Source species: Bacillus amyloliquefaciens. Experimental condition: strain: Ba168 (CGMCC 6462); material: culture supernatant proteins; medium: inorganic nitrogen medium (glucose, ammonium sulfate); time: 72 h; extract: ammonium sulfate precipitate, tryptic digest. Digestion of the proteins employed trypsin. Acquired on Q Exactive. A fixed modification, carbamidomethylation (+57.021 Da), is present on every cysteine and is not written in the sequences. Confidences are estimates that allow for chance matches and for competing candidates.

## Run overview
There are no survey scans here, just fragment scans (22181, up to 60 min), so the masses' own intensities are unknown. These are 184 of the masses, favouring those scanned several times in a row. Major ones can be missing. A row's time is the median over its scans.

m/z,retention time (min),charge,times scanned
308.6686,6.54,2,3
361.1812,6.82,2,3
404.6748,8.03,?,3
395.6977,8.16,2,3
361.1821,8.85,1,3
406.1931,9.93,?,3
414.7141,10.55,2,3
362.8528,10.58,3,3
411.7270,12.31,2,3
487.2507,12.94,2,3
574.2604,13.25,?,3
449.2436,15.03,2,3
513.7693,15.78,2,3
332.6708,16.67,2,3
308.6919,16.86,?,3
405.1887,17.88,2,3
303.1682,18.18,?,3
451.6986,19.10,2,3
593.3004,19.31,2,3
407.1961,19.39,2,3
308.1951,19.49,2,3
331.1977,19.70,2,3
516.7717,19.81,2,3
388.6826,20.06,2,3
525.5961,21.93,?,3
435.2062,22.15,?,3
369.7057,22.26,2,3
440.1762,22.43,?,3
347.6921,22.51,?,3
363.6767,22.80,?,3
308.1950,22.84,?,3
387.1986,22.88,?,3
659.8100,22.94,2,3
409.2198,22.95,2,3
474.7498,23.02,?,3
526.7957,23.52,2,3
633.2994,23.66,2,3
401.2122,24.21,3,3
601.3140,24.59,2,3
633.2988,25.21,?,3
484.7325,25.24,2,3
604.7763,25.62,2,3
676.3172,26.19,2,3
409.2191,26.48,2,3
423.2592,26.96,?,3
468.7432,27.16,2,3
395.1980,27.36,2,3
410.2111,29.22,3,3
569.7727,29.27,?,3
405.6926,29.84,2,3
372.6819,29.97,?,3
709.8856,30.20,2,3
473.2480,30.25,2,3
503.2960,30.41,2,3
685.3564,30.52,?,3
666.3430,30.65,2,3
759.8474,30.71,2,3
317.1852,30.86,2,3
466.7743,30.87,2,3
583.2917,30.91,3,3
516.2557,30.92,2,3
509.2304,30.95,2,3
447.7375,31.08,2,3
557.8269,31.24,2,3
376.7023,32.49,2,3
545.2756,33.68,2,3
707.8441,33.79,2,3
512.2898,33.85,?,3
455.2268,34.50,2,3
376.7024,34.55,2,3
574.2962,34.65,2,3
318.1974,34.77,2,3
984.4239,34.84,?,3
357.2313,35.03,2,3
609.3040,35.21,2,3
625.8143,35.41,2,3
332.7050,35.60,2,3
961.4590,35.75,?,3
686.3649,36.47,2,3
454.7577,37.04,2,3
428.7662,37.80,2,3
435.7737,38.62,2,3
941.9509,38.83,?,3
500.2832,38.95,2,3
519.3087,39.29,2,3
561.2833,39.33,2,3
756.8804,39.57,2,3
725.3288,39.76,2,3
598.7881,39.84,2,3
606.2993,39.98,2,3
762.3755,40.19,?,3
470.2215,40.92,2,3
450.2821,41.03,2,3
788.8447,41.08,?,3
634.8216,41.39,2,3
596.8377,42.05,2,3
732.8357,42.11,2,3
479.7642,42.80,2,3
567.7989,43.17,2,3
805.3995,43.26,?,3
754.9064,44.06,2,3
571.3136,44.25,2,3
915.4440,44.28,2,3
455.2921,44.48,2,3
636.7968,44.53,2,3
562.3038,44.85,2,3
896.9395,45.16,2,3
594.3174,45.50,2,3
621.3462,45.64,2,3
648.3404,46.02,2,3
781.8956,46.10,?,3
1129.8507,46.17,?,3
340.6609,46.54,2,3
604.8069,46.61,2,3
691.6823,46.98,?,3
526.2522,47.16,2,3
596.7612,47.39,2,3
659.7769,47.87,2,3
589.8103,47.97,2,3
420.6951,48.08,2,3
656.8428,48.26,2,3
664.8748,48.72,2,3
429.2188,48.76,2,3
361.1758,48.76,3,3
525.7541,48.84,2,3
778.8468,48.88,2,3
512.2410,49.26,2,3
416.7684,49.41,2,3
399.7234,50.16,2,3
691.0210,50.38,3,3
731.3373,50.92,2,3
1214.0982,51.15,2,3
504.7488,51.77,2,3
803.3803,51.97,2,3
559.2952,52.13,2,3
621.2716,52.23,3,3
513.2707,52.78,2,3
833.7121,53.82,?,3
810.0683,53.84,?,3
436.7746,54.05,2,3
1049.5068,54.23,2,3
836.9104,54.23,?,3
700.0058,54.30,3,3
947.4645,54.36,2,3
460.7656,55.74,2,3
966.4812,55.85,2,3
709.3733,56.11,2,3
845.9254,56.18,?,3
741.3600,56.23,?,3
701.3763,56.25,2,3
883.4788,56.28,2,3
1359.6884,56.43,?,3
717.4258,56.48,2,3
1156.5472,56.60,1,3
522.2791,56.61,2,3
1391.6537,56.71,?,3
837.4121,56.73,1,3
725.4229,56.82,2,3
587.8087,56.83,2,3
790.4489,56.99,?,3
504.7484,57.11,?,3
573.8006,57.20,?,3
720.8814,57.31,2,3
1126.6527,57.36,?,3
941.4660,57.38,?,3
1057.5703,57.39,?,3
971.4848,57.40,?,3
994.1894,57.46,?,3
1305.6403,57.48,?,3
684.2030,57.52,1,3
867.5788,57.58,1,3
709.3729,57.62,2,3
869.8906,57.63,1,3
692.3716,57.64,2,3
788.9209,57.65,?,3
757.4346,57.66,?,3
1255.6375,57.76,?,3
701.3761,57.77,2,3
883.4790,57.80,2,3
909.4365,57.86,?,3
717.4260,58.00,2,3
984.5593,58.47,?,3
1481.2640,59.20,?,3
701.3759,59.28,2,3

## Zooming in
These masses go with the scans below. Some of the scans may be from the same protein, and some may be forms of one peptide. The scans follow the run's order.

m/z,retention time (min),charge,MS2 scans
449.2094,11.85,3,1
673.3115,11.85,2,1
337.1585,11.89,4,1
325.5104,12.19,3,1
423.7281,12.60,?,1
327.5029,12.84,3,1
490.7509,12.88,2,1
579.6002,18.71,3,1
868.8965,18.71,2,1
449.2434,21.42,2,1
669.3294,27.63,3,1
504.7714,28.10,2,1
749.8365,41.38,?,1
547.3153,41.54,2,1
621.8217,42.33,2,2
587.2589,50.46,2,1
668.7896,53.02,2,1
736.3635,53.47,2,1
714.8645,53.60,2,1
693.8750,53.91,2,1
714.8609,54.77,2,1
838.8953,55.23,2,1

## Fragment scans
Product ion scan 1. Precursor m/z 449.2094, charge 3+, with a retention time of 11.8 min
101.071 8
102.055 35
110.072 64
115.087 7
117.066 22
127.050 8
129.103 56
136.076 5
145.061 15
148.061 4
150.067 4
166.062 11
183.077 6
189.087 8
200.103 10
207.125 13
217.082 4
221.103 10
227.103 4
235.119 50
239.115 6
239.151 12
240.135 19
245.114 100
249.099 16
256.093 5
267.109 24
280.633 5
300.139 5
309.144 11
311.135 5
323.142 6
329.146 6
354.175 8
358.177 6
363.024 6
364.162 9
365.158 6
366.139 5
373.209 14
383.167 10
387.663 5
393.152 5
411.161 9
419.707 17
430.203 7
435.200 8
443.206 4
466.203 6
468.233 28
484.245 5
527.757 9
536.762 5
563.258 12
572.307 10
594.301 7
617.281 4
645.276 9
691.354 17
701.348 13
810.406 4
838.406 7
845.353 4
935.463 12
Leading candidate: GSEHPHEAQKPE (confidence 99%)
Source protein: Large ribosomal subunit protein uL13 (rplM, A0AAP3YJ19)
Fragment matches: 101.071 Imm-Q; 102.055 Imm-E; 110.072 Imm-H; 117.066 a2; 127.050 b2-H2O; 145.061 b2; 148.061 y1; 189.087 int SE-CO; 200.103 int AQ; 207.125 int HP-CO; 217.082 int SE; 227.103 y2-H2O; 235.119 int HP; 239.115 int EH-CO; 245.114 y2; 249.099 int EH-H2O; 256.093 b3-H2O; 267.109 int EH; 311.135 int EAQ-H2O; 323.142 b6++; 329.146 int EAQ; 358.177 y9+++; 364.162 int EHP; 373.209 y3; 383.167 a4; 387.663 b7++; 393.152 b4-H2O; 411.161 b4; 419.707 y7++; 430.203 y11+++; 435.200 int PHEA; 443.206 parent-H2O+++; 466.203 int HEAQ; 468.233 y8++; 484.245 y4-NH3; 527.757 y9-H2O++; 536.762 y9++; 563.258 int PHEAQ; 572.307 y5; 617.281 a6; 645.276 b6; 691.354 int PHEAQK; 701.348 y6; 838.406 y7; 845.353 b8; 935.463 y8

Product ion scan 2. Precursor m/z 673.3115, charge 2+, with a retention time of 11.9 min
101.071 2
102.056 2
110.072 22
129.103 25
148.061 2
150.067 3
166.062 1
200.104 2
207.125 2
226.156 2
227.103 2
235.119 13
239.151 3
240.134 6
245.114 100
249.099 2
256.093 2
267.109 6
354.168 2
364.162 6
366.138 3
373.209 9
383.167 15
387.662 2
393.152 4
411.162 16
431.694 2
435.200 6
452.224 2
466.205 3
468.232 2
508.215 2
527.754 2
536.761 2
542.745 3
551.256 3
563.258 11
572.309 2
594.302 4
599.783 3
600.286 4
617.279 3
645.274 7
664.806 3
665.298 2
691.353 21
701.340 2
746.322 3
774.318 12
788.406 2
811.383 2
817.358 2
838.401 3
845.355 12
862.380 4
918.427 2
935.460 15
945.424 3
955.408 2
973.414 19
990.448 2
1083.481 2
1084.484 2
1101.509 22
The same neutral mass as scan 1, in a different charge state and at about the same time. Shared peaks include scan 1's y2, y3, y5, y6, y7, y8, y8++ and y9++.
Leading candidate: GSEHPHEAQKPE (confidence 99%)
Source protein: Large ribosomal subunit protein uL13 (rplM, A0AAP3YJ19)
Fragment matches: 101.071 Imm-Q; 102.056 Imm-E; 110.072 Imm-H; 148.061 y1; 200.104 int AQ; 207.125 int HP-CO; 226.156 int KP; 227.103 y2-H2O; 235.119 int HP; 245.114 y2; 249.099 int EH-H2O; 256.093 b3-H2O; 267.109 int EH; 364.162 int EHP; 373.209 y3; 383.167 a4; 387.662 b7++; 393.152 b4-H2O; 411.162 b4; 435.200 int PHEA; 466.205 int HEAQ; 468.232 y8++; 508.215 b5; 527.754 y9-H2O++; 536.761 y9++; 542.745 b10-NH3++; 551.256 b10++; 563.258 int PHEAQ; 572.309 y5; 599.783 b11++; 600.286 b11++ M+1; 617.279 a6; 645.274 b6; 691.353 int PHEAQK; 701.340 y6; 746.322 a7; 774.318 b7; 817.358 a8; 838.401 y7; 845.355 b8; 918.427 y8-NH3; 935.460 y8; 945.424 a9; 955.408 b9-H2O; 973.414 b9; 1084.484 b10-NH3; 1101.509 b10

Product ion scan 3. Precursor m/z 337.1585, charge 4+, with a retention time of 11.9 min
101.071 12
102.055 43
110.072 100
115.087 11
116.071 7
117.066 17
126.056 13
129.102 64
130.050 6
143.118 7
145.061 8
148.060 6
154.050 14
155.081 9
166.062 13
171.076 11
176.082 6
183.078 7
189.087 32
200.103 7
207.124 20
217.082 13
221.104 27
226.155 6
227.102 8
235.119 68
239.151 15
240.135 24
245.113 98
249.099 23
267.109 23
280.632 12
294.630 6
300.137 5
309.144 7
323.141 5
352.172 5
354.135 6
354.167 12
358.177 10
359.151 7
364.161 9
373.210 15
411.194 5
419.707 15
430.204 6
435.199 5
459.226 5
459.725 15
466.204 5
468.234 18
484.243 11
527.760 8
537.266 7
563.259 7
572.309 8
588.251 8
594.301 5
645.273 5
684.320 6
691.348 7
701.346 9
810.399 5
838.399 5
Same neutral mass as scan 1, in a different charge state and at about the same time. Shared peaks include that scan's y3, y5, y6, y7, y7++, y8++, y9+++ and y11+++.
Leading candidate: GSEHPHEAQKPE (confidence 99%)
Source protein: Large ribosomal subunit protein uL13 (rplM, A0AAP3YJ19)
Fragment matches: 101.071 Imm-Q; 102.055 Imm-E; 110.072 Imm-H; 117.066 a2; 130.050 y1-H2O; 145.061 b2; 148.060 y1; 227.102 y2-H2O; 245.113 y2; 323.141 b6++; 358.177 y9+++; 364.161 int EHP; 373.210 y3; 411.194 y7-NH3++; 419.707 y7++; 430.204 y11+++; 435.199 int PHEA; 459.226 y8-H2O++; 466.204 int HEAQ; 468.234 y8++; 484.243 y4-NH3; 527.760 y9-H2O++; 563.259 int PHEAQ; 572.309 y5; 645.273 b6; 684.320 y6-NH3; 691.348 int PHEAQK; 701.346 y6; 838.399 y7

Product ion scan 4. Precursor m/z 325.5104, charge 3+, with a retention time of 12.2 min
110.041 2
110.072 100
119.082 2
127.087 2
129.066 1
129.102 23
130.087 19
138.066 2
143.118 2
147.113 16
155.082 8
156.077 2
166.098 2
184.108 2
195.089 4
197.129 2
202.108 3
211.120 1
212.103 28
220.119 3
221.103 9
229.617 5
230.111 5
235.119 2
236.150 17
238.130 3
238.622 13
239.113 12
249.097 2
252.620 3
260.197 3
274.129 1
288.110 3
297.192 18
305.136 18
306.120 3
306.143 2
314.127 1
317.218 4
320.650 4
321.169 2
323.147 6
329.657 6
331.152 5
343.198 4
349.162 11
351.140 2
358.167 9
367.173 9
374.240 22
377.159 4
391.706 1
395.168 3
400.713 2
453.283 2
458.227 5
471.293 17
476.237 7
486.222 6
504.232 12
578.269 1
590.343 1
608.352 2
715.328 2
Leading candidate: HTQHPGGLK (confidence 99%)
Source protein: Large ribosomal subunit protein uL13 (rplM, A0AAP3YJ19)
Fragment matches: 110.072 Imm-H; 127.087 int PG-CO; 129.102 y1-H2O; 130.087 y1-NH3; 147.113 y1; 155.082 int PG; 211.120 a2; 212.103 int PGG; 221.103 b2-H2O; 235.119 int HP; 236.150 y5++; 239.113 b2; 252.620 b4++; 260.197 y2; 317.218 y3; 320.650 b6-H2O++; 329.657 b6++; 349.162 b3-H2O; 358.167 b7++; 367.173 b3; 374.240 y4; 471.293 y5; 476.237 a4; 486.222 b4-H2O; 504.232 b4; 608.352 y6; 715.328 b7

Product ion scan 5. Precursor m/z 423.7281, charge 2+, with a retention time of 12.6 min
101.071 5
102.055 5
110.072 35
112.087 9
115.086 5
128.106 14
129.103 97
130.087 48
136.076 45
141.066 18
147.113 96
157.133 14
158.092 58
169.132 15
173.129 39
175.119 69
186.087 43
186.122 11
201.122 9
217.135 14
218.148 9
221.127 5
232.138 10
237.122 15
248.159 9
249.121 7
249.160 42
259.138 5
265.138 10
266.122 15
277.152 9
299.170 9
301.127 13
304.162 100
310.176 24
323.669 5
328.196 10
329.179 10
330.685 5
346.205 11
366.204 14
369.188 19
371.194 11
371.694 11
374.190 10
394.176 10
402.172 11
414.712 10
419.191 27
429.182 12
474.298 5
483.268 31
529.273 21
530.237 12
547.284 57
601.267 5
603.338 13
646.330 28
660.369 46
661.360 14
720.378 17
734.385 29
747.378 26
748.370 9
Leading candidate: VTYHQAK (confidence 99%)
Source protein: YojF family protein (BKP66_14855, A0AAP7TAZ2)
Fragment matches: 101.071 Imm-Q; 110.072 Imm-H; 129.103 y1-H2O; 130.087 y1-NH3; 136.076 Imm-Y; 147.113 y1; 173.129 a2; 201.122 b2; 218.148 y2; 323.669 y5++; 328.196 y3-H2O; 329.179 y3-NH3; 346.205 y3; 374.190 y6++; 483.268 y4; 530.237 int TYHQ; 646.330 y5; 747.378 y6

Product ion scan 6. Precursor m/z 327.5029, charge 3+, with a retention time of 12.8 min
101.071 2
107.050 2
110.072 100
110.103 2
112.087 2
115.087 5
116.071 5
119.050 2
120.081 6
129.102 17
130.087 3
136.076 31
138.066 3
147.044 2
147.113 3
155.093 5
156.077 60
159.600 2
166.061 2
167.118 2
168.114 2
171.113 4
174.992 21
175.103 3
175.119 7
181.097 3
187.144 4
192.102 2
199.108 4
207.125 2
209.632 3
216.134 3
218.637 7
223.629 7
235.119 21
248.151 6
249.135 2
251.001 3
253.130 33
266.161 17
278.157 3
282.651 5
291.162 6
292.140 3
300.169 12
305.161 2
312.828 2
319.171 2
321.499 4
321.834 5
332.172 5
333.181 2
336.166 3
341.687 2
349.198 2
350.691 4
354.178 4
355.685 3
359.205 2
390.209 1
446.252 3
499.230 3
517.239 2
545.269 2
Leading candidate: HKPTYTPH (confidence 99%)
Source protein: Large ribosomal subunit protein uL13 (rplM, A0AAP3YJ19)
Fragment matches: 110.072 Imm-H; 136.076 Imm-Y; 138.066 y1-H2O; 156.077 y1; 171.113 int PT-CO; 181.097 int PT-H2O; 199.108 int PT; 223.629 b4-H2O++; 235.119 y2-H2O; 248.151 b2-H2O; 249.135 b2-NH3; 253.130 y2; 266.161 b2; 305.161 b5-H2O++; 321.499 parent-H2O+++; 321.834 parent-H2O+++ M+1; 336.166 y3-H2O; 354.178 y3; 355.685 b6-H2O++; 446.252 b4-H2O; 499.230 y4-H2O; 517.239 y4

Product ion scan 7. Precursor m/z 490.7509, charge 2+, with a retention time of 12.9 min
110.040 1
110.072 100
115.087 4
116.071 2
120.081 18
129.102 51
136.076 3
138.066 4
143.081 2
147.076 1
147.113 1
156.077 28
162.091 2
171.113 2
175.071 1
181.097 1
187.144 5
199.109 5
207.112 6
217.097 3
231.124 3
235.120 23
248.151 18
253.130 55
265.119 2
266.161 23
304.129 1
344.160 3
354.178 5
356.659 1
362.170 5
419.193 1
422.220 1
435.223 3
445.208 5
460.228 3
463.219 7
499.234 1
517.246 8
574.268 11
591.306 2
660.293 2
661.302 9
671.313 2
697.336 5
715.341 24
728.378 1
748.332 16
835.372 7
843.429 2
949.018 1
Same neutral mass as scan 6, in a different charge state and at about the same time. The peaks in common include scan 6's b2, y1, y2, y3 and y4.
Leading candidate: HKPTYTPH (confidence 99%)
Source protein: Large ribosomal subunit protein uL13 (rplM, A0AAP3YJ19)
Fragment matches: 110.072 Imm-H; 136.076 Imm-Y; 138.066 y1-H2O; 156.077 y1; 171.113 int PT-CO; 181.097 int PT-H2O; 199.109 int PT; 235.120 y2-H2O; 248.151 b2-H2O; 253.130 y2; 265.119 int TY; 266.161 b2; 344.160 int PTY-H2O; 354.178 y3; 362.170 int PTY; 422.220 y7++; 463.219 int PTYT; 499.234 y4-H2O; 517.246 y4; 697.336 y6-H2O; 715.341 y6; 728.378 b6; 843.429 y7

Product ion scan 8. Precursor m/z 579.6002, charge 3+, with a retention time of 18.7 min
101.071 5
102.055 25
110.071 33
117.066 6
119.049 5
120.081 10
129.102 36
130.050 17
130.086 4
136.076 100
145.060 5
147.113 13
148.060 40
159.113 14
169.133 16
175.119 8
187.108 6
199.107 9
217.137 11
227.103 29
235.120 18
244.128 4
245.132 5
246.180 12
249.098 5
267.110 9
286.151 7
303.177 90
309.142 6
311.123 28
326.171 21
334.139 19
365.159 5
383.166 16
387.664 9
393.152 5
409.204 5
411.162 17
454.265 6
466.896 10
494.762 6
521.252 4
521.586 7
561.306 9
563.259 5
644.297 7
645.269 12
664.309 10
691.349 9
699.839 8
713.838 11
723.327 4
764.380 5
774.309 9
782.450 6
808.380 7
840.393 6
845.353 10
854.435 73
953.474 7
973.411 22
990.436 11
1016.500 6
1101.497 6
Relative to scan 2, this peptide measures about 391.17 Da heavier. Recurring here: that scan's b4, b6, b7, b7++, b8, b9, b10 and y1. Shifted by that mass: that scan's y3 to 764.380 (y6 here).
Leading candidate: GSEHPHEAQKPEVYE (confidence 99%)
Source protein: Large ribosomal subunit protein uL13 (rplM, A0AAP3YJ19)
Fragment matches: 101.071 Imm-Q; 102.055 Imm-E; 110.071 Imm-H; 117.066 a2; 130.050 y1-H2O; 136.076 Imm-Y; 145.060 b2; 148.060 y1; 311.123 y2; 326.171 int PEV; 383.166 a4; 387.664 b7++; 393.152 b4-H2O; 411.162 b4; 454.265 int KPEV; 563.259 int PHEAQ; 645.269 b6; 664.309 b12++; 691.349 int PHEAQK; 713.838 b13++; 764.380 y6; 774.309 b7; 840.393 y14++; 845.353 b8; 973.411 b9; 1101.497 b10

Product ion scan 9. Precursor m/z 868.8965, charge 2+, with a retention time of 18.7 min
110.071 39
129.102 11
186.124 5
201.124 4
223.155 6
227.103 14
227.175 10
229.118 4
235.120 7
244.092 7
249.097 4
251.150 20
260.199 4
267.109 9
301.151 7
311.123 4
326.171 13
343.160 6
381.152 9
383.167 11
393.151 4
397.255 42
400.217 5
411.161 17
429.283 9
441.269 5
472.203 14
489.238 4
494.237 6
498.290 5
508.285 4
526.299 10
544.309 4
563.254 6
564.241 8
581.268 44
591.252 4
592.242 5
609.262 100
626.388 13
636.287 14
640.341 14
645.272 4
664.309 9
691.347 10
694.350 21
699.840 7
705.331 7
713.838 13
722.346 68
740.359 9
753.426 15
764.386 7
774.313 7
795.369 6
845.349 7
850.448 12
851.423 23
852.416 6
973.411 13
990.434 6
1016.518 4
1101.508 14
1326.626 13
Same neutral mass as scan 8, in a different charge state and at about the same time. Recurring here: that scan's b7, b8, b9, b10, b12++, b13++, y2 and y6.
Leading candidate: GSEHPHEAQKPEVYE (confidence 99%)
Source protein: Large ribosomal subunit protein uL13 (rplM, A0AAP3YJ19)
Fragment matches: 110.071 Imm-H; 311.123 y2; 326.171 int PEV; 383.167 a4; 393.151 b4-H2O; 411.161 b4; 563.254 int PHEAQ; 636.287 y5; 645.272 b6; 664.309 b12++; 691.347 int PHEAQK; 705.331 b13-NH3++; 713.838 b13++; 764.386 y6; 774.313 b7; 795.369 b14++; 845.349 b8; 973.411 b9; 1101.508 b10; 1326.626 y11

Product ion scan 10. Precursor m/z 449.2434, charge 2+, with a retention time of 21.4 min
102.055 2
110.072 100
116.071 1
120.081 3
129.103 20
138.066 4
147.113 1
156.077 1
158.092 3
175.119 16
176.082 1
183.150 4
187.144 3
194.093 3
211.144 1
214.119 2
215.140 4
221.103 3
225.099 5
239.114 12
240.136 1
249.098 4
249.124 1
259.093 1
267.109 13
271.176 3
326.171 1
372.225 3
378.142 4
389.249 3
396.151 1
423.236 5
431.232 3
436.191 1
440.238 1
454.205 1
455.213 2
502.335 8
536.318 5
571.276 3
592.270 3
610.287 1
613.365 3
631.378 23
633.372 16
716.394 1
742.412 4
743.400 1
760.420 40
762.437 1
Leading candidate: HEEITIR (confidence 99%)
Source protein: Cell shape-determining protein MreB (mbl, A0A9Q3QJC0)
Fragment matches: 102.055 Imm-E; 110.072 Imm-H; 158.092 y1-NH3; 175.119 y1; 187.144 int IT-CO; 215.140 int IT; 239.114 a2; 249.098 b2-H2O; 259.093 int EE; 267.109 b2; 271.176 y2-NH3; 372.225 y3-NH3; 378.142 b3-H2O; 389.249 y3; 396.151 b3; 440.238 parent-H2O++; 502.335 y4; 592.270 b5-H2O; 610.287 b5; 613.365 y5-H2O; 631.378 y5; 742.412 y6-H2O; 743.400 y6-NH3; 760.420 y6

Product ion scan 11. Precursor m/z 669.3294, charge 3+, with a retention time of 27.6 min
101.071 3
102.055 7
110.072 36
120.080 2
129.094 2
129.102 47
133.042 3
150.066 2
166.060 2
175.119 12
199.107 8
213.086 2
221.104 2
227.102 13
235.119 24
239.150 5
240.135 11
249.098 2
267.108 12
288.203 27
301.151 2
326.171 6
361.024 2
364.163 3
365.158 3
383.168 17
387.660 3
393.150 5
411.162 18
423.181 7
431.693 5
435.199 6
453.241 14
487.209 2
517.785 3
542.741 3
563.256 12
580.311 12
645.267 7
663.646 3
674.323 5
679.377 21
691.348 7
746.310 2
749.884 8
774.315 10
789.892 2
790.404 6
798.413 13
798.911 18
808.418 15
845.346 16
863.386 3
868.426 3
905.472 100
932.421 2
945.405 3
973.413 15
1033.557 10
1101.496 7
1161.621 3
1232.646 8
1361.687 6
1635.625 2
Relative to scan 8, this peptide measures about 269.19 Da heavier. Recurring here: scan 8's b4, b6, b7, b7++, b8, b9 and b10. Shifted by that mass: that scan's y2 to 580.311 (y4 here), y6 to 1033.557 (y8 here).
Leading candidate: GSEHPHEAQKPEVYELR (confidence 99%)
Source protein: Large ribosomal subunit protein uL13 (rplM, A0AAP3YJ19)
Fragment matches: 101.071 Imm-Q; 102.055 Imm-E; 110.072 Imm-H; 175.119 y1; 199.107 int PE-CO; 227.102 int PE; 235.119 int HP; 249.098 int EH-H2O; 267.108 int EH; 288.203 y2; 326.171 int PEV; 364.163 int EHP; 383.168 a4; 387.660 b7++; 393.150 b4-H2O; 411.162 b4; 423.181 b8++; 435.199 int PHEA; 453.241 y7++; 487.209 b9++; 542.741 b10-NH3++; 563.256 int PHEAQ; 580.311 y4; 645.267 b6; 663.646 parent-NH3+++; 679.377 y5; 691.348 int PHEAQK; 749.884 y12++; 774.315 b7; 789.892 y13-NH3++; 790.404 y6-H2O; 798.413 y13++; 798.911 y13++ M+1; 808.418 y6; 845.346 b8; 905.472 y7; 973.413 b9; 1033.557 y8; 1101.496 b10; 1161.621 y9; 1232.646 y10; 1361.687 y11

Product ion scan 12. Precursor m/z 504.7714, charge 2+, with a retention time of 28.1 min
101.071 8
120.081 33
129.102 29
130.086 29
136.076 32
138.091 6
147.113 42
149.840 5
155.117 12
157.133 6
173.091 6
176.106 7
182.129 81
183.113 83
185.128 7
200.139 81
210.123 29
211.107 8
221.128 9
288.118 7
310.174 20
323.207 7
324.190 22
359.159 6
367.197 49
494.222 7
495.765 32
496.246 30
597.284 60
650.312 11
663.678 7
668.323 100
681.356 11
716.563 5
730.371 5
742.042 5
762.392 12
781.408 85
Leading candidate: QVLATEGYK (confidence 99%)
Source protein: Endo-1,4-beta-xylanase (xynA, E0YL13)
Fragment matches: 101.071 a1; 129.102 y1-H2O; 130.086 y1-NH3; 136.076 Imm-Y; 147.113 y1; 157.133 int LA-CO; 173.091 int AT; 185.128 int LA; 200.139 a2; 210.123 b2-H2O; 211.107 b2-NH3; 288.118 int TEG; 310.174 y2; 323.207 b3-H2O; 324.190 b3-NH3; 367.197 y3; 495.765 parent-H2O++; 597.284 y5; 650.312 y6-H2O; 668.323 y6; 681.356 b7-H2O; 781.408 y7

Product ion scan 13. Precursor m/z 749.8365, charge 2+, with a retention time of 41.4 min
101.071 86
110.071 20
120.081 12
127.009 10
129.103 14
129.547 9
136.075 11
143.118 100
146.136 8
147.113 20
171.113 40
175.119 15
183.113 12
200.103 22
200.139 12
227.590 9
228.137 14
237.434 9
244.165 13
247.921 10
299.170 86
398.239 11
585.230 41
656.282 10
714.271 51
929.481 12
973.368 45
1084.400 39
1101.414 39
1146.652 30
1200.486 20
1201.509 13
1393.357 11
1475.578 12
Leading candidate: GIQVQCVECDYK (confidence 99%)
Source protein: DNA topoisomerase 1 (topA, A0AAP7N936)
Fragment matches: 101.071 Imm-Q; 129.103 y1-H2O; 136.075 Imm-Y; 143.118 a2; 147.113 y1; 171.113 b2; 299.170 b3; 398.239 b4; 585.230 y4; 656.282 y10-NH3++; 714.271 y5; 973.368 y7; 1084.400 y8-NH3; 1101.414 y8; 1200.486 y9

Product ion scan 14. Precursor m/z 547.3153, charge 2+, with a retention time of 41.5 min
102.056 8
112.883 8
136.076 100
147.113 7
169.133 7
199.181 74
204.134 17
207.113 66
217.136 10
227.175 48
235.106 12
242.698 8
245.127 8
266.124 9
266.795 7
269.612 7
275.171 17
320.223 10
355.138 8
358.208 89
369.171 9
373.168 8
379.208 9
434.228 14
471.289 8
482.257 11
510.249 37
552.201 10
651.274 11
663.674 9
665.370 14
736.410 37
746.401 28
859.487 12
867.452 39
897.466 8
Leading candidate: LLMAGHLPGGK (confidence 99%)
Source protein: YojF family protein (BKP66_14855, A0AAP7TAZ2)
Fragment matches: 147.113 y1; 199.181 a2; 204.134 y2; 227.175 b2; 266.124 int AGH; 358.208 y4; 379.208 int AGHL; 434.228 y9++; 471.289 y5; 482.257 y10-NH3++; 665.370 y7; 736.410 b7; 867.452 y9

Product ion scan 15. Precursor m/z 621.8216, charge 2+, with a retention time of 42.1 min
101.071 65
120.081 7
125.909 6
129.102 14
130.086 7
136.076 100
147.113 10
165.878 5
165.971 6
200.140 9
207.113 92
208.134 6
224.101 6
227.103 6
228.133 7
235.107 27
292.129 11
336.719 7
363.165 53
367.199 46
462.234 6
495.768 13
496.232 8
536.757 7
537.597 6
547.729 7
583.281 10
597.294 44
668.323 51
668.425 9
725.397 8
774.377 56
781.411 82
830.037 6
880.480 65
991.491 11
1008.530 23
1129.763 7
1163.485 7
Compared with scan 12, this peptide measures about 234.10 Da heavier. The peaks in common include scan 12's y1, y3, y5, y6 and y7.
Leading candidate: AYQVLATEGYK (confidence 99%)
Source protein: Endo-1,4-beta-xylanase (xynA, E0YL13)
Fragment matches: 101.071 Imm-Q; 129.102 y1-H2O; 130.086 y1-NH3; 136.076 Imm-Y; 147.113 y1; 200.140 int QV-CO; 207.113 a2; 228.133 int QV; 235.107 b2; 292.129 int YQ; 363.165 b3; 367.199 y3; 462.234 b4; 495.768 y9-H2O++; 496.232 y4; 597.294 y5; 668.323 y6; 781.411 y7; 880.480 y8; 991.491 y9-NH3; 1008.530 y9

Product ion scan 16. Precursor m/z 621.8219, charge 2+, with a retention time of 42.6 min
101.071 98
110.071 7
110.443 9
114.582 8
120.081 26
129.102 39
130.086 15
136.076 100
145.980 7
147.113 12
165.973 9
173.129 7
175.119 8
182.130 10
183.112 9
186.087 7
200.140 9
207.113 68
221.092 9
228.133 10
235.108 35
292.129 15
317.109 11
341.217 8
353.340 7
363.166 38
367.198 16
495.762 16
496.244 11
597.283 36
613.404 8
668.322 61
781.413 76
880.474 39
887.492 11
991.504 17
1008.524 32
The same precursor as scan 15. Recurring here: scan 15's y1, y3, y4, y5, y6, y7, y8 and y9.
Leading candidate: AYQVLATEGYK (confidence 99%)
Source protein: Endo-1,4-beta-xylanase (xynA, E0YL13)
Fragment matches: 101.071 Imm-Q; 129.102 y1-H2O; 130.086 y1-NH3; 136.076 Imm-Y; 147.113 y1; 200.140 int QV-CO; 207.113 a2; 221.092 int GY; 228.133 int QV; 235.108 b2; 292.129 int YQ; 341.217 int QVL; 363.166 b3; 367.198 y3; 495.762 y9-H2O++; 496.244 y4; 597.283 y5; 668.322 y6; 781.413 y7; 880.474 y8; 991.504 y9-NH3; 1008.524 y9

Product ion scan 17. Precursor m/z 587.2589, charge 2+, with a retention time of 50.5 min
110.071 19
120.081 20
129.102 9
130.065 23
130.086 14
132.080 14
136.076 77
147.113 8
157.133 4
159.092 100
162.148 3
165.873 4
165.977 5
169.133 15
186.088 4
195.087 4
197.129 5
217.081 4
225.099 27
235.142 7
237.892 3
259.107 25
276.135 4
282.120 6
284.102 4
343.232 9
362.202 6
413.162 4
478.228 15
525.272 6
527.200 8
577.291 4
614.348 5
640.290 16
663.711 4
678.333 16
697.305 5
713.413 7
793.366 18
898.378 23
Leading candidate: SHGMNLGSNWA (confidence 99%)
Source protein: Endo-1,4-beta-xylanase (xynA, E0YL13)
Fragment matches: 110.071 Imm-H; 159.092 Imm-W; 225.099 b2; 276.135 y2; 282.120 b3; 413.162 b4; 527.200 b5; 640.290 b6; 697.305 b7; 898.378 b9

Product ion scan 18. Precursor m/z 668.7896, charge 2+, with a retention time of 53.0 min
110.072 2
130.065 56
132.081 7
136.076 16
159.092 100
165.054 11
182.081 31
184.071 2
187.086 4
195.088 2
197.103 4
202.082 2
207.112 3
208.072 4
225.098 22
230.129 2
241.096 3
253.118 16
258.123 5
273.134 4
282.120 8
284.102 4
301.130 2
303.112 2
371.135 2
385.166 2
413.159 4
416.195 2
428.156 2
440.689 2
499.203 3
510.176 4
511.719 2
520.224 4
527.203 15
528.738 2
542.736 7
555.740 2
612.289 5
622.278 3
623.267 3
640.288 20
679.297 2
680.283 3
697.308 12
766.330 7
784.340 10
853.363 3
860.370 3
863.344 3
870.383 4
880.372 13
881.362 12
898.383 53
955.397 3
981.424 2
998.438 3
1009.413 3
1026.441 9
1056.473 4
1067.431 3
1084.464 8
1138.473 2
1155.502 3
Relative to scan 17, the neutral mass is about 163.06 Da heavier. Recurring here: scan 17's b2, b3, b4, b5, b6, b7 and b9.
Leading candidate: SHGMNLGSNWAY (confidence 99%)
Source protein: Endo-1,4-beta-xylanase (xynA, E0YL13)
Fragment matches: 110.072 Imm-H; 136.076 Imm-Y; 159.092 Imm-W; 182.081 y1; 184.071 int SN-H2O; 195.088 int HG; 197.103 a2; 202.082 int SN; 225.098 b2; 230.129 int WA-CO; 253.118 y2; 258.123 int WA; 273.134 int NW-CO; 282.120 b3; 301.130 int NW; 303.112 int GMN; 385.166 a4; 413.159 b4; 416.195 int GMNL; 440.689 b9-H2O++; 510.176 b5-NH3; 527.203 b5; 542.736 b10++; 612.289 a6; 622.278 b6-H2O; 623.267 b6-NH3; 640.288 b6; 679.297 b7-H2O; 680.283 b7-NH3; 697.308 b7; 766.330 b8-H2O; 784.340 b8; 870.383 a9; 880.372 b9-H2O; 881.362 b9-NH3; 898.383 b9; 1056.473 a10; 1067.431 b10-NH3; 1084.464 b10; 1138.473 b11-NH3; 1155.502 b11

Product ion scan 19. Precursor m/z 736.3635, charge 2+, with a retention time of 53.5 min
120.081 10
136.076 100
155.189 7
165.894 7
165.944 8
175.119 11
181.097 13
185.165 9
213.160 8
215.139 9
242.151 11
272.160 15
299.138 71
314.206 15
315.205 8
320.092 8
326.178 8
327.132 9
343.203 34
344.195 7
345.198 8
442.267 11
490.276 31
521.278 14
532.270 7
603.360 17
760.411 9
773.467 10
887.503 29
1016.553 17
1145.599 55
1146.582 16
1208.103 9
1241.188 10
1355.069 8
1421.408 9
Leading candidate: YYEENGLIFPAR (confidence 99%)
Source protein: HTH-type transcriptional regulator GlnR (glnR, A0AAP3YFR4)
Fragment matches: 120.081 Imm-F; 136.076 Imm-Y; 175.119 y1; 299.138 a2; 326.178 y3-NH3; 327.132 b2; 343.203 y3; 490.276 y4; 603.360 y5; 773.467 y7; 887.503 y8; 1016.553 y9; 1145.599 y10

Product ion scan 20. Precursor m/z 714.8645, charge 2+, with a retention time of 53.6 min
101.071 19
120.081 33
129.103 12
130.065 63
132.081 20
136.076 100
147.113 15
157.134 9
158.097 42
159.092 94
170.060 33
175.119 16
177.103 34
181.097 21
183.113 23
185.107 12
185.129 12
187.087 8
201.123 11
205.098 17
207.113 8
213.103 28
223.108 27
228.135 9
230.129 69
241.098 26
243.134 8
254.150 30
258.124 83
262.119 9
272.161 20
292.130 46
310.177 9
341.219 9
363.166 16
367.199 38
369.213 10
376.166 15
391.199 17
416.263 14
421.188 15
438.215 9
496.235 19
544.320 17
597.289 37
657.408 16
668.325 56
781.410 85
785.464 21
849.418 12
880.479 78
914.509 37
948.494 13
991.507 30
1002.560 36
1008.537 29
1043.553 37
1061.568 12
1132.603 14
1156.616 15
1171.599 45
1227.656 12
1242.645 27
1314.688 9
Compared with scan 16, the neutral mass is about 186.09 Da heavier. Recurring here: scan 16's y1, y3, y5, y6, y7, y8 and y9. Shifted by that mass: scan 16's b2 to 421.188 (b3 here).
Leading candidate: WAYQVLATEGYK (confidence 99%)
Source protein: Endo-1,4-beta-xylanase (xynA, E0YL13)
Fragment matches: 101.071 Imm-Q; 129.103 y1-H2O; 136.076 Imm-Y; 147.113 y1; 157.134 int LA-CO; 159.092 Imm-W; 185.129 int LA; 228.135 int QV; 230.129 a2; 258.124 b2; 292.130 int YQ; 310.177 y2; 341.219 int QVL; 363.166 int AYQ; 367.199 y3; 391.199 int YQV; 421.188 b3; 597.289 y5; 668.325 y6; 781.410 y7; 880.479 y8; 991.507 y9-NH3; 1008.537 y9; 1171.599 y10; 1242.645 y11

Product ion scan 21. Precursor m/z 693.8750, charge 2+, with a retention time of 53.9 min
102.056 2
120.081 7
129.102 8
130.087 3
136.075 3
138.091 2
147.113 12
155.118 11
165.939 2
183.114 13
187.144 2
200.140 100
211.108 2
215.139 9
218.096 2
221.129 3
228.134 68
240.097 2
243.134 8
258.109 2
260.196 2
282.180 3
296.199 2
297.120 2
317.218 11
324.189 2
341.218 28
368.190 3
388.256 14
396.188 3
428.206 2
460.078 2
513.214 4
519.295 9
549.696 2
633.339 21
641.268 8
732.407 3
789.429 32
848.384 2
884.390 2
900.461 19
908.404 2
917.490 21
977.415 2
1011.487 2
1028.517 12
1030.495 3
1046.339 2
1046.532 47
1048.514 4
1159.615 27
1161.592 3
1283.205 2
Leading candidate: NLIEQGVNMAGIK (confidence 99%)
Source protein: HTH-type transcriptional regulator GlnR (glnR, A0AAP3YFR4)
Fragment matches: 102.056 Imm-E; 129.102 y1-H2O; 130.087 y1-NH3; 147.113 y1; 200.140 a2; 211.108 b2-NH3; 215.139 int IE-CO; 228.134 b2; 240.097 int EQ-H2O; 243.134 int IE; 258.109 int EQ; 260.196 y2; 317.218 y3; 324.189 b3-NH3; 341.218 b3; 388.256 y4; 519.295 y5; 633.339 y6; 732.407 y7; 789.429 y8; 900.461 y9-NH3; 917.490 y9; 1028.517 y10-H2O; 1046.532 y10; 1159.615 y11

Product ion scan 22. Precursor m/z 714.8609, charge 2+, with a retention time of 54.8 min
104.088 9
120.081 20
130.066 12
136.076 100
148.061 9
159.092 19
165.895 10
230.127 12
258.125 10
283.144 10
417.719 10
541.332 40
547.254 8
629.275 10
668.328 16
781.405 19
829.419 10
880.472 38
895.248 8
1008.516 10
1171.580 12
Same precursor as scan 20. Shared peaks include scan 20's b2, y6, y7, y8, y9 and y10.
Leading candidate: WAYQVLATEGYK (confidence 90%)
Source protein: Endo-1,4-beta-xylanase (xynA, E0YL13)
Fragment matches: 136.076 Imm-Y; 159.092 Imm-W; 230.127 a2; 258.125 b2; 668.328 y6; 781.405 y7; 880.472 y8; 1008.516 y9; 1171.580 y10

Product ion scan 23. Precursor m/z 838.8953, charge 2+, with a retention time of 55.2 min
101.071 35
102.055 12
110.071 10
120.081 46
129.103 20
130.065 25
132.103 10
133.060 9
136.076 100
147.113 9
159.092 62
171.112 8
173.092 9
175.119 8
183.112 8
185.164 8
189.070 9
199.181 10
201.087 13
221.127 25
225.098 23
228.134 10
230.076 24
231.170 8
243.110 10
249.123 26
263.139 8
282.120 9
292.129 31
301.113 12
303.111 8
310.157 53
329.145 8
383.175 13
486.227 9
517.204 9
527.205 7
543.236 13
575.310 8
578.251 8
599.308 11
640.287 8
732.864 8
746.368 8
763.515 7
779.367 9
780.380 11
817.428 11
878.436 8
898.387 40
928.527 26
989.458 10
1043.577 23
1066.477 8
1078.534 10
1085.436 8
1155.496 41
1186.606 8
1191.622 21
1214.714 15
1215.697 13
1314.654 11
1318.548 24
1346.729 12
Against scan 18, the neutral mass is about 340.21 Da heavier. Shared peaks include that scan's b2, b3, b5, b6, b9 and b11.
Leading candidate: SHGMNLGSNWAYQVL (confidence 99%)
Source protein: Endo-1,4-beta-xylanase (xynA, E0YL13)
Fragment matches: 101.071 Imm-Q; 110.071 Imm-H; 132.103 y1; 136.076 Imm-Y; 159.092 Imm-W; 225.098 b2; 231.170 y2; 282.120 b3; 303.111 int GMN; 527.205 b5; 578.251 b11++; 640.287 b6; 898.387 b9; 1155.496 b11; 1318.548 b12

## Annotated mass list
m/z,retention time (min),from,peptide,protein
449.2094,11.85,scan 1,GSEHPHEAQKPE,rplM
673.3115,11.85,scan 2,GSEHPHEAQKPE,rplM
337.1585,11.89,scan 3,GSEHPHEAQKPE,rplM
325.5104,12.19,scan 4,HTQHPGGLK,rplM
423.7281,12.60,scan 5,VTYHQAK,YojF family protein (A0AAP7TAZ2)
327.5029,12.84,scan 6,HKPTYTPH,rplM
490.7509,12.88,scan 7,HKPTYTPH,rplM
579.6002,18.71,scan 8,GSEHPHEAQKPEVYE,rplM
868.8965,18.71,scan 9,GSEHPHEAQKPEVYE,rplM
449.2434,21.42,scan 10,HEEITIR,mbl
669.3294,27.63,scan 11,GSEHPHEAQKPEVYELR,rplM
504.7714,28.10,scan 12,QVLATEGYK,xynA
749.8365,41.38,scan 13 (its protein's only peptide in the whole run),GIQVQCVECDYK,topA (rests on one peptide)
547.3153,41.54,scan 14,LLMAGHLPGGK,YojF family protein (A0AAP7TAZ2)
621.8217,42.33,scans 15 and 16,AYQVLATEGYK,xynA
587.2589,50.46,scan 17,SHGMNLGSNWA,xynA
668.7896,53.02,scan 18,SHGMNLGSNWAY,xynA
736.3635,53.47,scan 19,YYEENGLIFPAR,glnR
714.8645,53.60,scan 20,WAYQVLATEGYK,xynA
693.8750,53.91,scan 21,NLIEQGVNMAGIK,glnR
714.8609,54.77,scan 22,WAYQVLATEGYK,xynA
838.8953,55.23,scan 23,SHGMNLGSNWAYQVL,xynA

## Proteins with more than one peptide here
- Scans 1, 2, 3, 4, 6, 7, 8, 9 and 11: 5 peptides of Large ribosomal subunit protein uL13 (rplM, A0AAP3YJ19). These scans cover residues 41-48, 78-86 and 128-144 of its 145 residues.
- Scans 5 and 14: 2 peptides of YojF family protein (BKP66_14855, A0AAP7TAZ2). These scans cover residues 52-58 and 92-102 of its 116 residues.
- Scans 12, 15, 16, 17, 18, 20, 22 and 23: 6 peptides of Endo-1,4-beta-xylanase (xynA, E0YL13). These scans cover residues 183-203 of its 213 residues.
- Scans 19 and 21: 2 peptides of HTH-type transcriptional regulator GlnR (glnR, A0AAP3YFR4). These scans cover residues 30-41 and 62-74 of its 134 residues.